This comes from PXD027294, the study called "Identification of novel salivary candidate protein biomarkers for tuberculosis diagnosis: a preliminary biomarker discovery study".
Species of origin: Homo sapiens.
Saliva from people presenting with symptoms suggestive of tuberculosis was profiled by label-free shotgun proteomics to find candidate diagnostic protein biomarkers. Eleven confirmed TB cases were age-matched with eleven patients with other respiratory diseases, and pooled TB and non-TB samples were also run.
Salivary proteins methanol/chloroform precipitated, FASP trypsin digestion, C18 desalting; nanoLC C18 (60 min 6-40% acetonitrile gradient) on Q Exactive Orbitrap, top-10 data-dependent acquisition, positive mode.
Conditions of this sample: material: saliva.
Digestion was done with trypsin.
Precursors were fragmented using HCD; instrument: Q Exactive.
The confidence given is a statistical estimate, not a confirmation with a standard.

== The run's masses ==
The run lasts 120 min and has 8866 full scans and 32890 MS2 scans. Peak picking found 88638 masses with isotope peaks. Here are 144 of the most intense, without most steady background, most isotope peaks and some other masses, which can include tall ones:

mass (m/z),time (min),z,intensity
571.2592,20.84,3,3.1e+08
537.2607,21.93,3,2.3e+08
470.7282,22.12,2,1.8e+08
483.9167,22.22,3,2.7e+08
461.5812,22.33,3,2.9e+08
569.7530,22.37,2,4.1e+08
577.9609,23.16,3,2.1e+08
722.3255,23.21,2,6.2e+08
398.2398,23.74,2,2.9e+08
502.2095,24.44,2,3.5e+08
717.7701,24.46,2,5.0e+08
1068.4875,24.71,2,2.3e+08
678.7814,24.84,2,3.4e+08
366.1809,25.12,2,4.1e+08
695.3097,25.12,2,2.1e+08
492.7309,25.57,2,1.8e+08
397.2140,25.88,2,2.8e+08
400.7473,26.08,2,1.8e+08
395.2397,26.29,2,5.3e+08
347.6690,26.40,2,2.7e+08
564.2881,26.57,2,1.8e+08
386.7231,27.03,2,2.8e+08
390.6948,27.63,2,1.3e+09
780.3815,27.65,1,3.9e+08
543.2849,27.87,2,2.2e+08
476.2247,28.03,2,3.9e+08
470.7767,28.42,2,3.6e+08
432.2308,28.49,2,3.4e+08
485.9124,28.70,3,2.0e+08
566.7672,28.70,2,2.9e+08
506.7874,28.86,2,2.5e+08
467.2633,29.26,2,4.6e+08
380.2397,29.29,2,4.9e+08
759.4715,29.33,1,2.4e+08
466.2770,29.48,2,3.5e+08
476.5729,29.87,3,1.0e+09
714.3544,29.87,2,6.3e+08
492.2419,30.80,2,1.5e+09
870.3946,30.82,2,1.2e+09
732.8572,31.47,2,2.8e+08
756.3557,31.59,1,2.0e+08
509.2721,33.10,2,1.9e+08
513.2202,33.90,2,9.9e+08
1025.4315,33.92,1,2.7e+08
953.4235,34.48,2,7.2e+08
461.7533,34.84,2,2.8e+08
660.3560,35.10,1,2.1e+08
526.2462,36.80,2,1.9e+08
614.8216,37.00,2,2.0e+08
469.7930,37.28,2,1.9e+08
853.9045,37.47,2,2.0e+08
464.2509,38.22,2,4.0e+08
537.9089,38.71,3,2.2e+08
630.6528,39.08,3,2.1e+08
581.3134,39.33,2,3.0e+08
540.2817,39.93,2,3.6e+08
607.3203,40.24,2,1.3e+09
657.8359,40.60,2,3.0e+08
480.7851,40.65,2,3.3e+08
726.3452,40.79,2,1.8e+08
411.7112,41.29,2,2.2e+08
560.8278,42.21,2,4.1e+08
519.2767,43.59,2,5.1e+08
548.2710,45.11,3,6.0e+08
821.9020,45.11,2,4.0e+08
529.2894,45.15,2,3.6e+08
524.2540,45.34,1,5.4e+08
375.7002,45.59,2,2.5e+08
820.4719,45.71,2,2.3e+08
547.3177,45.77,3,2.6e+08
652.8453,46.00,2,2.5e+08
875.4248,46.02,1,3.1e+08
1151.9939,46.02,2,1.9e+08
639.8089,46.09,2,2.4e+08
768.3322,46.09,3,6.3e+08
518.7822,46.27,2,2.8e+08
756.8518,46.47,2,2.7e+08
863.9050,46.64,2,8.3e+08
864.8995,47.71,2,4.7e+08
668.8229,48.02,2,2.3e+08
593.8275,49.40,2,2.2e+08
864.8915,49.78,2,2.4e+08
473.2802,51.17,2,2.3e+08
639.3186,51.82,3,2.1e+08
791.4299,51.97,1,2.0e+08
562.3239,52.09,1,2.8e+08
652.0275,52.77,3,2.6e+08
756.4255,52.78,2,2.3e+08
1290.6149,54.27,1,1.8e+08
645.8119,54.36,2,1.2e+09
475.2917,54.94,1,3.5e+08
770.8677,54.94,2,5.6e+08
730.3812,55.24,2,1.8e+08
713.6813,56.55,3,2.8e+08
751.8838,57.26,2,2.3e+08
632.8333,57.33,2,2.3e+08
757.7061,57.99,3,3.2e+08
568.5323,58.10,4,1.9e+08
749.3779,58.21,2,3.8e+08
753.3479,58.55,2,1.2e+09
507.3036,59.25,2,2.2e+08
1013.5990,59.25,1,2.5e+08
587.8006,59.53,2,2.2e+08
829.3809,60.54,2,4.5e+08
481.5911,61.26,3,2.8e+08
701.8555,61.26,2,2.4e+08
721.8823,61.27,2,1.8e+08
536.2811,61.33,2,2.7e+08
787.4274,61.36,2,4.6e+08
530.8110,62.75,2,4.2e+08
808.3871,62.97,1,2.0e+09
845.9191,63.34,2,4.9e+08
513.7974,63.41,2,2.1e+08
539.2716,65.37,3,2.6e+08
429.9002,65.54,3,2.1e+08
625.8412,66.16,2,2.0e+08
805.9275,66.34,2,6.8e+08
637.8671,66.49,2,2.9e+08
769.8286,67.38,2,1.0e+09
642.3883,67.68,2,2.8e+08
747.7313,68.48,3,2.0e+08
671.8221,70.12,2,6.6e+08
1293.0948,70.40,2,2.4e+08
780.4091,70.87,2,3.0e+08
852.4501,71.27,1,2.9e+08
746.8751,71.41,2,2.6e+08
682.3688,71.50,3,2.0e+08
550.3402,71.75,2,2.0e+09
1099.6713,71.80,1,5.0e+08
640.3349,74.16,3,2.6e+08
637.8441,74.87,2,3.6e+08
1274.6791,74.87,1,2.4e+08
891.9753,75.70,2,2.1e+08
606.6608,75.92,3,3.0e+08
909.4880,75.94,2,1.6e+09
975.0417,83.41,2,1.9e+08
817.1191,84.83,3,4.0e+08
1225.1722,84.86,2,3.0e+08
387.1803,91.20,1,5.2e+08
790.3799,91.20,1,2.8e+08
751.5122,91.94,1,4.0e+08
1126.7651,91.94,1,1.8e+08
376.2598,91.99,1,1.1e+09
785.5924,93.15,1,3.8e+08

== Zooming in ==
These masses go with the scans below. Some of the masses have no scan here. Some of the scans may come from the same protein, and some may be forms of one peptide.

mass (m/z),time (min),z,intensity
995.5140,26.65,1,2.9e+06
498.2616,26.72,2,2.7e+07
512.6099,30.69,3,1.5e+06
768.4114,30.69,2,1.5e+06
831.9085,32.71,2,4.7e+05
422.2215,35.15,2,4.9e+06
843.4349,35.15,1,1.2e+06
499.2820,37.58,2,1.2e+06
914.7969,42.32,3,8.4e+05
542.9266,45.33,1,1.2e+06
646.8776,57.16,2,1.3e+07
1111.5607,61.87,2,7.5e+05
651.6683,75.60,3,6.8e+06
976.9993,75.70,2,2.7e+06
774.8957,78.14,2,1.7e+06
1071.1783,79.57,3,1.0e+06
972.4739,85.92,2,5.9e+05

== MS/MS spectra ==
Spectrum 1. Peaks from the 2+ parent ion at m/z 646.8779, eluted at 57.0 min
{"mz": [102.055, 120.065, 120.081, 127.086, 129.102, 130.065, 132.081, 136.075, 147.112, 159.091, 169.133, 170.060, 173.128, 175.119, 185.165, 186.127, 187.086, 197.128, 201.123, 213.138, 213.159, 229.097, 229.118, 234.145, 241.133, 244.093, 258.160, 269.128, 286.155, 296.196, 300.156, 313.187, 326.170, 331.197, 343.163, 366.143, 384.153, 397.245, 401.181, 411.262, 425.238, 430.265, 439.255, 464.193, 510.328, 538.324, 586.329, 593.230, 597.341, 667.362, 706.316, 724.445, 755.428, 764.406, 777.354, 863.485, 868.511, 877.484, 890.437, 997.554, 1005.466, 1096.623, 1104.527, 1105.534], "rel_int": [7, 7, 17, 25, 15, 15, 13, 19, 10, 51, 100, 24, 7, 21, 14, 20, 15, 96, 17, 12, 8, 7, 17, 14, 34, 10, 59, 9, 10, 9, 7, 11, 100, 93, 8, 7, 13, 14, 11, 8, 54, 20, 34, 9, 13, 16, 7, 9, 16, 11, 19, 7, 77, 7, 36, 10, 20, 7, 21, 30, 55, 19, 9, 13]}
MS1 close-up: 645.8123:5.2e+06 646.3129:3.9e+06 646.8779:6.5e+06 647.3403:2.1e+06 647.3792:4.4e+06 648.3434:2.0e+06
Peaks accounted for:
  147.112 y1 +K
  234.145 y2 +S
  331.197 y3 +P
  430.265 y4 +V
  755.428 y7 +PVE
  868.511 y8 +L
  997.554 y9 +E
  1096.623 y10 +V
  597.341 y11++ +P
  197.128 b2 +VP
  296.196 b3 +V
  425.238 b4 +E
  538.324 b5 +L
  863.485 b8 +PVE
  129.102 y1-H2O
  313.187 y3-H2O
  169.133 a2
  397.245 a4
  510.328 a5
  201.123 int VE-CO
  229.118 int VE
  326.170 int PVE
  439.255 int PVEL
  102.055 immonium E
ID: VPVELPVEVPSK (0.99)
Likely co-fragmented peptide: WVDIALEC[+57.0215]ER [z=2] - y1 175.119, b2 286.155, b3 401.181, y3 464.193, y4 593.230, y5 706.316, y6 777.354, y7 890.437, y8 1005.466, y9 1104.527

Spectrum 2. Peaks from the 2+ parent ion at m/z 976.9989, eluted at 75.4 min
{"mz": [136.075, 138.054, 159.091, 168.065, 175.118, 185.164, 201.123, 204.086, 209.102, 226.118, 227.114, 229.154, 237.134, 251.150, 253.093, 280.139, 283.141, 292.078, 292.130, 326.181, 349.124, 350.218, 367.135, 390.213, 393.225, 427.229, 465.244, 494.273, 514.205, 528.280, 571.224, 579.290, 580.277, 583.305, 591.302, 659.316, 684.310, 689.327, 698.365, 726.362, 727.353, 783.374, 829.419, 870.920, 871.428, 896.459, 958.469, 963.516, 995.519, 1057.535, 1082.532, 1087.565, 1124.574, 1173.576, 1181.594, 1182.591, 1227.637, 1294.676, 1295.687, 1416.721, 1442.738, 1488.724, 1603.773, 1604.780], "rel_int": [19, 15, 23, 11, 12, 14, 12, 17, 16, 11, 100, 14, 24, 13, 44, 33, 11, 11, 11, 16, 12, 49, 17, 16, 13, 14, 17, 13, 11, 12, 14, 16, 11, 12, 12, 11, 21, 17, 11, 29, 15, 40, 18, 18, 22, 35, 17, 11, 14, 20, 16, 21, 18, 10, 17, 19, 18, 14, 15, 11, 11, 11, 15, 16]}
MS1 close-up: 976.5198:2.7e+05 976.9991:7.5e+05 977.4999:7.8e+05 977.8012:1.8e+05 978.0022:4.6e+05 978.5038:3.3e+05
Peaks accounted for:
  227.114 y2 +HA
  326.181 y3 +V
  427.229 y4 +T
  528.280 y5 +T
  659.316 y6 +M
  829.419 y8 +GL
  958.469 y9 +E
  1057.535 y10 +V
  1227.637 y12 +GI
  1488.724 y14 +NF
  1603.773 y15 +D
  870.920 y16++ +H
  350.218 b3 +VIH
  465.244 b4 +D
  579.290 b5 +N
  726.362 b6 +F
  783.374 b7 +G
  896.459 b8 +I
  995.519 b9 +V
  1124.574 b10 +E
  1181.594 b11 +G
  591.302 b11++
  1294.676 b12 +L
  209.102 y2-H2O
  185.164 a2
  698.365 a6
  201.123 int TV
  237.134 int VH
  251.150 int IH
  253.093 int HD
  367.135 int HDN
  514.205 int HDNF
  871.428 y16++ isotope
  1182.591 b11 isotope
  1295.687 b12 isotope
  1604.780 y15 isotope
ID: VIHDNFGIVEGLMTTVHA (0.99)

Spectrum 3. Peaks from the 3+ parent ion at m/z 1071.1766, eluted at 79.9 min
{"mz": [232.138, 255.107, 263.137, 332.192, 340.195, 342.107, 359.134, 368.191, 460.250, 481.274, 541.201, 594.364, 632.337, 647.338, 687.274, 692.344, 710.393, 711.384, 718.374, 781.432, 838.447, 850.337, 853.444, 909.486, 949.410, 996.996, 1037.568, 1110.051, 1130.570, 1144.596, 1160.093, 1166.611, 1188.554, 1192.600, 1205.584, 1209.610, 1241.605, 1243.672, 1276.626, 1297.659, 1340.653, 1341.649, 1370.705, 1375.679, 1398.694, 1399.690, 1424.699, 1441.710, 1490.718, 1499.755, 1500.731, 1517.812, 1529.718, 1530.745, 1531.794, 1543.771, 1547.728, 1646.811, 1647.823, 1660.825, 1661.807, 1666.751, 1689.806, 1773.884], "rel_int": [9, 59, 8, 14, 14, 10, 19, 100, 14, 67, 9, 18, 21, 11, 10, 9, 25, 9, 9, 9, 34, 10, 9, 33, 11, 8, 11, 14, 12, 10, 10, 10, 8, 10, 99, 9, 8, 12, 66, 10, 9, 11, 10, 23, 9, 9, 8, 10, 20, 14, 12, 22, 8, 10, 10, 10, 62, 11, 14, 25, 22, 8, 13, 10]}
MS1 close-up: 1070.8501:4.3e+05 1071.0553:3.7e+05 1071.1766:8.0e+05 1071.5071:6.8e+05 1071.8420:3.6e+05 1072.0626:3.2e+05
Peaks accounted for:
  332.192 y4
  460.250 y5 +Q
  710.393 y7 +HL
  781.432 y8 +A
  838.447 y9 +G
  909.486 y10 +A
  1037.568 y11 +K
  1166.611 y12 +E
  1543.771 y15 +TT[+27.9949]M[+15.9949]
  359.134 b3 +WGD
  687.274 b7
  850.337 b8 +Y
  949.410 b9 +V
  1424.699 y14-H2O
ID: WGDAGAEYVVESTGVFTT[+27.9949]M[+15.9949]EKAGAHLQGGAK (0.20); else WGDAGAEYVVESTGVFT[+27.9949]TM[+15.9949]EKAGAHLQGGAK (0.10)
Same sequence; the site is what is uncertain.

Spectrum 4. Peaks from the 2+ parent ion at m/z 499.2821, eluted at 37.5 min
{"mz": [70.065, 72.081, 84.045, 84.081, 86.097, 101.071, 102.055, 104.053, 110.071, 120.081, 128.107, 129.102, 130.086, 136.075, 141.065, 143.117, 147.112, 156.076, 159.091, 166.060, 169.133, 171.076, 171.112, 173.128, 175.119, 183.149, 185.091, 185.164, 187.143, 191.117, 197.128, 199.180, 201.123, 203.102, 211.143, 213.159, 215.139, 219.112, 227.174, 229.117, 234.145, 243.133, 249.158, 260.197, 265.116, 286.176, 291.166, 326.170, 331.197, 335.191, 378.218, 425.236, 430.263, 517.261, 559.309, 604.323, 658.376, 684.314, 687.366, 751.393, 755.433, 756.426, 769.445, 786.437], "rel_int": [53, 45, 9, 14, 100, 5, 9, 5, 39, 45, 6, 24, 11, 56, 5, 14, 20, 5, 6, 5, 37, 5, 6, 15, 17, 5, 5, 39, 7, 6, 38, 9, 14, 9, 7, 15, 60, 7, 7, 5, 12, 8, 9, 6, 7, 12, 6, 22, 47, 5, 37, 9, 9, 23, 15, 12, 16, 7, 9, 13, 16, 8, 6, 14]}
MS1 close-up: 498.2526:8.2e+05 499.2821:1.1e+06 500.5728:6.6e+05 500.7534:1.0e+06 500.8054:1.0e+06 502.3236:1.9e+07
Compared with scan 1, this peptide measures about 295.19 Da lighter. The peaks in common include that scan's y1, y2, y3, y4 and y7. Shifted by that mass: scan 1's b5 to 243.133 (b2 here).
Peaks accounted for:
  147.112 y1 +K
  234.145 y2 +S
  331.197 y3 +P
  430.263 y4 +V
  559.309 y5 +E
  658.376 y6 +V
  755.433 y7 +P
  378.218 y7++
  243.133 b2 +EL
  129.102 y1-H2O
  130.086 y1-NH3
  102.055 a1
  215.139 a2
  169.133 int PV-CO
  183.149 int LP-CO
  185.091 int PS
  197.128 int PV
  201.123 int VE-CO
  211.143 int LP
  229.117 int VE
  326.170 int PVE
  425.236 int PVEV
  70.065 immonium P
  72.081 immonium V
  84.045 immonium E-H2O
  84.081 immonium K-NH3
  86.097 immonium L/I
ID: ELPVEVPSK (0.99)

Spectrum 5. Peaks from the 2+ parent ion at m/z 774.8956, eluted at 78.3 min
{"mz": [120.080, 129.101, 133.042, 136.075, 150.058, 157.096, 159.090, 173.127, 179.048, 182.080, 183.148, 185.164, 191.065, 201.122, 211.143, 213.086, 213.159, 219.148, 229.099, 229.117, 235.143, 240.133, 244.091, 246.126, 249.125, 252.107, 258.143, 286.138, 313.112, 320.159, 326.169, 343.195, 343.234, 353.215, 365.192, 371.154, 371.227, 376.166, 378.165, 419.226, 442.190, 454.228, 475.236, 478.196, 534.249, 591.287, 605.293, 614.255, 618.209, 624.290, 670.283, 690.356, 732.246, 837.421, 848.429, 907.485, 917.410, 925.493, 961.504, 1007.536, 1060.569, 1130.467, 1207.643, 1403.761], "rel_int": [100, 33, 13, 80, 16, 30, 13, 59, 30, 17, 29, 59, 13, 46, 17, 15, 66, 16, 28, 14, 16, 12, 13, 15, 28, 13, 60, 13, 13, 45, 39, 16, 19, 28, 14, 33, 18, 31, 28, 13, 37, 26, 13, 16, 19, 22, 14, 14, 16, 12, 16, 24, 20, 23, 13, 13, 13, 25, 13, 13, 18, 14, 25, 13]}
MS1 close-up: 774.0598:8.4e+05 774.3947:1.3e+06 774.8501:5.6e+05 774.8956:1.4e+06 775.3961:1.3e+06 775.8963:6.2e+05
Peaks accounted for:
  150.058 y1 +M
  249.125 y2 +V
  624.290 y5 +PMF
  213.159 b2 +VI
  925.493 b10
  907.485 b10-H2O
  185.164 a2
  371.154 int PSAD
  376.166 int PMF
  442.190 int PSADA
  475.236 int PMFV
  120.080 immonium F
ID: VIISAPSADAPMFVM (0.65)

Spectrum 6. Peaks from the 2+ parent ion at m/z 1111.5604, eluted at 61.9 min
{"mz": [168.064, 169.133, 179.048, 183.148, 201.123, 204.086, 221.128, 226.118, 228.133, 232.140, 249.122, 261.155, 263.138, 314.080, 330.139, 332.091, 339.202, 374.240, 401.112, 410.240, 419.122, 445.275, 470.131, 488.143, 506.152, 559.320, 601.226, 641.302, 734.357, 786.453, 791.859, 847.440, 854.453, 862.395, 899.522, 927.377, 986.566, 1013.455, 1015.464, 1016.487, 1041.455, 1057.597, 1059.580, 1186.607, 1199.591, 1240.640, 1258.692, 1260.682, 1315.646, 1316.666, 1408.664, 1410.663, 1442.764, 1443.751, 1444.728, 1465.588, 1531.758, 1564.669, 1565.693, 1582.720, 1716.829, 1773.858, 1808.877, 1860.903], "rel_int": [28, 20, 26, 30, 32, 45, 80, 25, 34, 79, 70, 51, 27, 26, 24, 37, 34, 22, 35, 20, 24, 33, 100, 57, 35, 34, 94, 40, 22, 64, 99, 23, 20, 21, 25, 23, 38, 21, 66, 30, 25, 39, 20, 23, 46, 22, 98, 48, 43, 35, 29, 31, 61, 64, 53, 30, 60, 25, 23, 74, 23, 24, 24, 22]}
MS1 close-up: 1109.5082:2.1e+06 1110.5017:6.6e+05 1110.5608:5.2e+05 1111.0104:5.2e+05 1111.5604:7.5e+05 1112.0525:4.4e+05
Peaks accounted for:
  261.155 y2 +NK
  374.240 y3 +I
  445.275 y4 +A
  559.320 y5 +N
  786.453 y7 +NL
  899.522 y8 +I
  986.566 y9 +S
  1057.597 y10 +A
  1444.728 y13 +EEE
  1531.758 y14 +S
  1716.829 y16 +GQ
  1773.858 y17 +G
  1860.903 y18 +S
  249.122 b2 +TF
  221.128 a2
  330.139 int SGGQ
ID: TFLSGGQSEEEASINLNAINK (0.90)

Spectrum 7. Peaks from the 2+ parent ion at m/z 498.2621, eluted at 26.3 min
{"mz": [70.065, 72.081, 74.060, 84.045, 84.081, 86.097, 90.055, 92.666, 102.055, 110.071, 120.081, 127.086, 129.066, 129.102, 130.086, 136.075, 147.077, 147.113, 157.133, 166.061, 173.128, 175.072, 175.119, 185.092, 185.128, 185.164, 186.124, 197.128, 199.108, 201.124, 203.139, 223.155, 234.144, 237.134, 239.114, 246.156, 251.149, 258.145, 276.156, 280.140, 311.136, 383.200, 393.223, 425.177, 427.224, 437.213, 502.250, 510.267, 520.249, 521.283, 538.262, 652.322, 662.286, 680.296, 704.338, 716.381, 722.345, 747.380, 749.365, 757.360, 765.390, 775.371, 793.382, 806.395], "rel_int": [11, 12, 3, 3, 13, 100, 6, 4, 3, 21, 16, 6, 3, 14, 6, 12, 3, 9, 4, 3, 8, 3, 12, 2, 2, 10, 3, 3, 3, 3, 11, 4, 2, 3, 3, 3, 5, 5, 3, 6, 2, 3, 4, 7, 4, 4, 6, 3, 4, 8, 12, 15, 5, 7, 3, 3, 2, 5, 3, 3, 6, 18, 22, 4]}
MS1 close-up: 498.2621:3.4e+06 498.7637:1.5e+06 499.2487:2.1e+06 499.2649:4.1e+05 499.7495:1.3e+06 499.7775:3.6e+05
Peaks accounted for:
  90.055 y1 +A
  203.139 y2 +L
  437.213 b4
  538.262 b5 +T
  722.345 b7 +PS
  793.382 b8 +A
  185.128 y2-H2O
  520.249 b5-H2O
  704.338 b7-H2O
  775.371 b8-H2O
  510.267 a5
  765.390 a8
  185.092 int PS
  199.108 int TP
  239.114 int HT
  425.177 int GEHT
  70.065 immonium P
  74.060 immonium T
  84.045 immonium E-H2O
  86.097 immonium L/I
  102.055 immonium E
  110.071 immonium H
ID: IGEHTPSALA (0.99)

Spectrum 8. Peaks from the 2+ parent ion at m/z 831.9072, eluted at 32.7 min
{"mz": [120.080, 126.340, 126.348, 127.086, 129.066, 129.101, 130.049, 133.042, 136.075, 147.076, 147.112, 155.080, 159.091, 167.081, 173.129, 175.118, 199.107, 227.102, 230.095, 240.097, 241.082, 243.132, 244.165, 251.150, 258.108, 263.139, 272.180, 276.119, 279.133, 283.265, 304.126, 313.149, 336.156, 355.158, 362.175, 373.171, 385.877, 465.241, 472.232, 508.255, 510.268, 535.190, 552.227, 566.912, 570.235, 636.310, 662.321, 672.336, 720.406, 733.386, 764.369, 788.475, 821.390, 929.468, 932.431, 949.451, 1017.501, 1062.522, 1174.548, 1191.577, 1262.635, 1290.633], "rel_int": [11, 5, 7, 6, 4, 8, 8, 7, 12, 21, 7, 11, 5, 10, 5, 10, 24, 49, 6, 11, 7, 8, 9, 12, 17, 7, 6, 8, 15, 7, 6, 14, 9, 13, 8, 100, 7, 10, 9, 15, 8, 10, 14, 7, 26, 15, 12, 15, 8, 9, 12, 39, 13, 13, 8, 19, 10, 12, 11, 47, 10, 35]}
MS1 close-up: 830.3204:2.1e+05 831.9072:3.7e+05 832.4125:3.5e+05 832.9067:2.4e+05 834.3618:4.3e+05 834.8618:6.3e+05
Peaks accounted for:
  147.076 y1 +Q
  276.119 y2 +E
  373.171 y3 +P
  251.150 b2 +HL
  508.255 b4 +EQ
  636.310 b5 +Q
  764.369 b6 +Q
  821.390 b7 +G
  949.451 b8 +Q
  1062.522 b9 +L
  1191.577 b10 +E
  1290.633 b11 +V
  129.066 y1-H2O
  130.049 y1-NH3
  258.108 y2-H2O
  355.158 y3-H2O
  932.431 b8-NH3
  1174.548 b10-NH3
  199.107 int PE-CO
  227.102 int PE
  243.132 int LE
ID: HLEQQQGQLEVPEQ (0.99)

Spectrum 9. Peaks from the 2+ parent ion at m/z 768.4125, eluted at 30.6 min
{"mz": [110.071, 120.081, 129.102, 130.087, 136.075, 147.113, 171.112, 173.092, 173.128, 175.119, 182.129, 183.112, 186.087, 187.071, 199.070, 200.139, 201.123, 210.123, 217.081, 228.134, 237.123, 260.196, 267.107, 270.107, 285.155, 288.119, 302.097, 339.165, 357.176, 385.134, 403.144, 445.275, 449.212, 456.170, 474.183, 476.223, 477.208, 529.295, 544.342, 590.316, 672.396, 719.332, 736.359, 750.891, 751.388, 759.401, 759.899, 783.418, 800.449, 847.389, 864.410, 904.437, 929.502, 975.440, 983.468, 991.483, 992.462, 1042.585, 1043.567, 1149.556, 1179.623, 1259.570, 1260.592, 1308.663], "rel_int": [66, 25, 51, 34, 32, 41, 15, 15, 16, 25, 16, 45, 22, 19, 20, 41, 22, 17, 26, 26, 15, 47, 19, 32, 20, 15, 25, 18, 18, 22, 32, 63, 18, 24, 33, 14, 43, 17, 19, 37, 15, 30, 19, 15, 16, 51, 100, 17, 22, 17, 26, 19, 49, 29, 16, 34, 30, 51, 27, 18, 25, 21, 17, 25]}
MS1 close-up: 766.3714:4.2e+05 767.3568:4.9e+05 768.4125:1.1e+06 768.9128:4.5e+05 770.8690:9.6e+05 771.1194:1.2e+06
Peaks accounted for:
  147.113 y1 +K
  260.196 y2 +L
  445.275 y4 +GQ
  544.342 y5 +V
  672.396 y6 +Q
  800.449 y7 +Q
  929.502 y8 +E
  1042.585 y9 +L
  590.316 y10++ +H
  228.134 b2 +QV
  357.176 b3 +E
  736.359 b6 +HLE
  864.410 b7 +Q
  992.462 b8 +Q
  129.102 y1-H2O
  130.087 y1-NH3
  210.123 b2-H2O
  339.165 b3-H2O
  476.223 b4-H2O
  477.208 b4-NH3
  719.332 b6-NH3
  847.389 b7-NH3
  975.440 b8-NH3
  200.139 a2
  759.401 precursor-H2O++
  759.899 precursor-NH3++
  186.087 int GQ
  267.107 int EH
  285.155 int QVG
  110.071 immonium H
ID: QVEHLEQQVGQLK (0.99)

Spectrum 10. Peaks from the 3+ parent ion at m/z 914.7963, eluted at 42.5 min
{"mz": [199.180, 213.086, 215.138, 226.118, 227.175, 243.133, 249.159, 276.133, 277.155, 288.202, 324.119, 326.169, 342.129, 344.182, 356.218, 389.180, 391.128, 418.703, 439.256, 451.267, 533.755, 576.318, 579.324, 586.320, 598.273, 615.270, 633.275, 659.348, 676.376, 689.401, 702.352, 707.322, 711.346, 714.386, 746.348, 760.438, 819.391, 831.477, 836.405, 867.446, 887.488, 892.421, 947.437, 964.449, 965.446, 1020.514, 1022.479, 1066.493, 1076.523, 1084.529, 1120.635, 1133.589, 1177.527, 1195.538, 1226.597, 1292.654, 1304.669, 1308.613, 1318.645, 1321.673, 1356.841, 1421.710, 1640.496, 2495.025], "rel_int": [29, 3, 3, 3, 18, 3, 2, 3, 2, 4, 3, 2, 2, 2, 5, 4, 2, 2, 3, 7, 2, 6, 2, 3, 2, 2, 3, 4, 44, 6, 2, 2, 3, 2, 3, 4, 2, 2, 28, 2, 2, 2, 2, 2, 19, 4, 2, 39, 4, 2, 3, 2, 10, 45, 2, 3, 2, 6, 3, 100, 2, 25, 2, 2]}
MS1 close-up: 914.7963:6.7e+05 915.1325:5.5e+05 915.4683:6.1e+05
Peaks accounted for: no ion series assigned
ID: no peptide assigned

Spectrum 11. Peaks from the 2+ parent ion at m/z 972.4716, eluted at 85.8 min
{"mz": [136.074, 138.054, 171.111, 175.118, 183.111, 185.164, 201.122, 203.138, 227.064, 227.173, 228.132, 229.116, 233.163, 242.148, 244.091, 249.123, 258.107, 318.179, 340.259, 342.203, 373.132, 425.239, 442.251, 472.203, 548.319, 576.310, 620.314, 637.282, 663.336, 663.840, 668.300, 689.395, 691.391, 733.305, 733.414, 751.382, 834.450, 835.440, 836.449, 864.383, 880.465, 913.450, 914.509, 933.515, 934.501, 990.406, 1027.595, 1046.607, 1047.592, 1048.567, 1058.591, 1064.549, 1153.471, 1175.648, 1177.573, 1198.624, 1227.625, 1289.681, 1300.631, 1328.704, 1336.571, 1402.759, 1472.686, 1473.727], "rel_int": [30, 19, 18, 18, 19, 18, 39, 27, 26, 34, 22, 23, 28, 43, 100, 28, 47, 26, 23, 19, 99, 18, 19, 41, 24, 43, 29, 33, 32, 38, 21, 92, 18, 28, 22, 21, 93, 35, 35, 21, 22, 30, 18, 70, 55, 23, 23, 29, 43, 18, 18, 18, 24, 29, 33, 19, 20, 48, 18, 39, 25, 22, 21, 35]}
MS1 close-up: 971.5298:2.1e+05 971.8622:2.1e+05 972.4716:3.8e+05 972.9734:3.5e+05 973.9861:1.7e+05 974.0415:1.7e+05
Peaks accounted for:
  203.138 y2 +LA
  244.091 b2 +DQ
  373.132 b3 +E
  472.203 b4 +V
  733.305 b6 +NF
  990.406 b8 +QE
  1153.471 b9 +Y
  227.064 b2-NH3
  1336.571 b11-NH3
  242.148 int LGA
  318.179 int FLG
  136.074 immonium Y
ID: DQEVNFQEYVTFLGALA (0.85)

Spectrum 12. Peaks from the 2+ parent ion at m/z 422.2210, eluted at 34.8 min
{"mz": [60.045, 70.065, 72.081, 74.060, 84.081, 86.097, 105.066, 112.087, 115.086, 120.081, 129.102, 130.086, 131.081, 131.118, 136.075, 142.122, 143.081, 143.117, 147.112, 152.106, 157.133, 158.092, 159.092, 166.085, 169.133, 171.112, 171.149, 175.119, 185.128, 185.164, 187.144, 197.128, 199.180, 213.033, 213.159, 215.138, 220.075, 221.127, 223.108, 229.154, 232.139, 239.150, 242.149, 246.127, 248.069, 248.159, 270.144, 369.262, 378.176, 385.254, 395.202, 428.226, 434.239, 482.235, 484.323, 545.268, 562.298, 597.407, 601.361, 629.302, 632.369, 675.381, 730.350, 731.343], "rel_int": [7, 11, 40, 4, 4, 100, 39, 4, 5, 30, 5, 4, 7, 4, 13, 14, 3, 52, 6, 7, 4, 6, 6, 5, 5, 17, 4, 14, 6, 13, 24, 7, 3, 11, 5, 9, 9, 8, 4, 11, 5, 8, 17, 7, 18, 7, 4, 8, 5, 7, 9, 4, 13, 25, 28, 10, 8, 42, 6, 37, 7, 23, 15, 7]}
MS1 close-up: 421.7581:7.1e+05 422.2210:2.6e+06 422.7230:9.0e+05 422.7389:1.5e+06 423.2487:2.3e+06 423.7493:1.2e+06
Peaks accounted for:
  175.119 y1 +R
  232.139 y2 +G
  395.202 y3 +Y
  482.235 y4 +S
  629.302 y5 +F
  730.350 y6 +T
  215.138 b2 +LT
  158.092 y1-NH3
  378.176 y3-NH3
  197.128 b2-H2O
  187.144 a2
  60.045 immonium S
  74.060 immonium T
  86.097 immonium L/I
  112.087 immonium R-NH3
  120.081 immonium F
  136.075 immonium Y
ID: LTFSYGR (0.99)

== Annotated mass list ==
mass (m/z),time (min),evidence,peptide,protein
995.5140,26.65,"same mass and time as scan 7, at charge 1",IGEHTPSALA,ALDOA
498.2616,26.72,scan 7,IGEHTPSALA,ALDOA
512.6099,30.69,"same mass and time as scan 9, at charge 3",QVEHLEQQVGQLK,IVL
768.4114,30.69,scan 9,QVEHLEQQVGQLK,IVL
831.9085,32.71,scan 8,HLEQQQGQLEVPEQ,IVL
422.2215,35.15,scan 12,LTFSYGR,ALDOA (or a close relative)
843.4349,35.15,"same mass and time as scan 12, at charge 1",LTFSYGR,ALDOA (or a close relative)
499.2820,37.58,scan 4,ELPVEVPSK,IVL
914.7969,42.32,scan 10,no label,-
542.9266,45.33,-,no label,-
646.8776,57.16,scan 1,VPVELPVEVPSK,IVL
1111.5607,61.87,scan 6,TFLSGGQSEEEASINLNAINK,ALDOA
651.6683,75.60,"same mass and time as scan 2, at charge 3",VIHDNFGIVEGLMTTVHA,GAPDH
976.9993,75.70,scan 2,VIHDNFGIVEGLMTTVHA,GAPDH
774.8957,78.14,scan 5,VIISAPSADAPMFVM (uncertain),"GAPDH, if the peptide is right"
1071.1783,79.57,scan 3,WGDAGAEYVVESTGVFTT[+27.9949]M[+15.9949]EKAGAHLQGGAK (only a guess),"GAPDH, if the peptide is right"
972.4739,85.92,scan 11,DQEVNFQEYVTFLGALA,S100A6

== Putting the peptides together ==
- Scans 1, 4, 8 and 9: 4 peptides of Involucrin (IVL, P07476). These scans cover residues 47-58, 419-431 and 442-455 of its 585 residues.
- Scans 6, 7 and 12: 3 peptides of Fructose-bisphosphate aldolase A (ALDOA, P04075). These scans cover residues 154-163, 269-289 and 298-304 of its 364 residues. 1 of the peptides could also come from a close relative.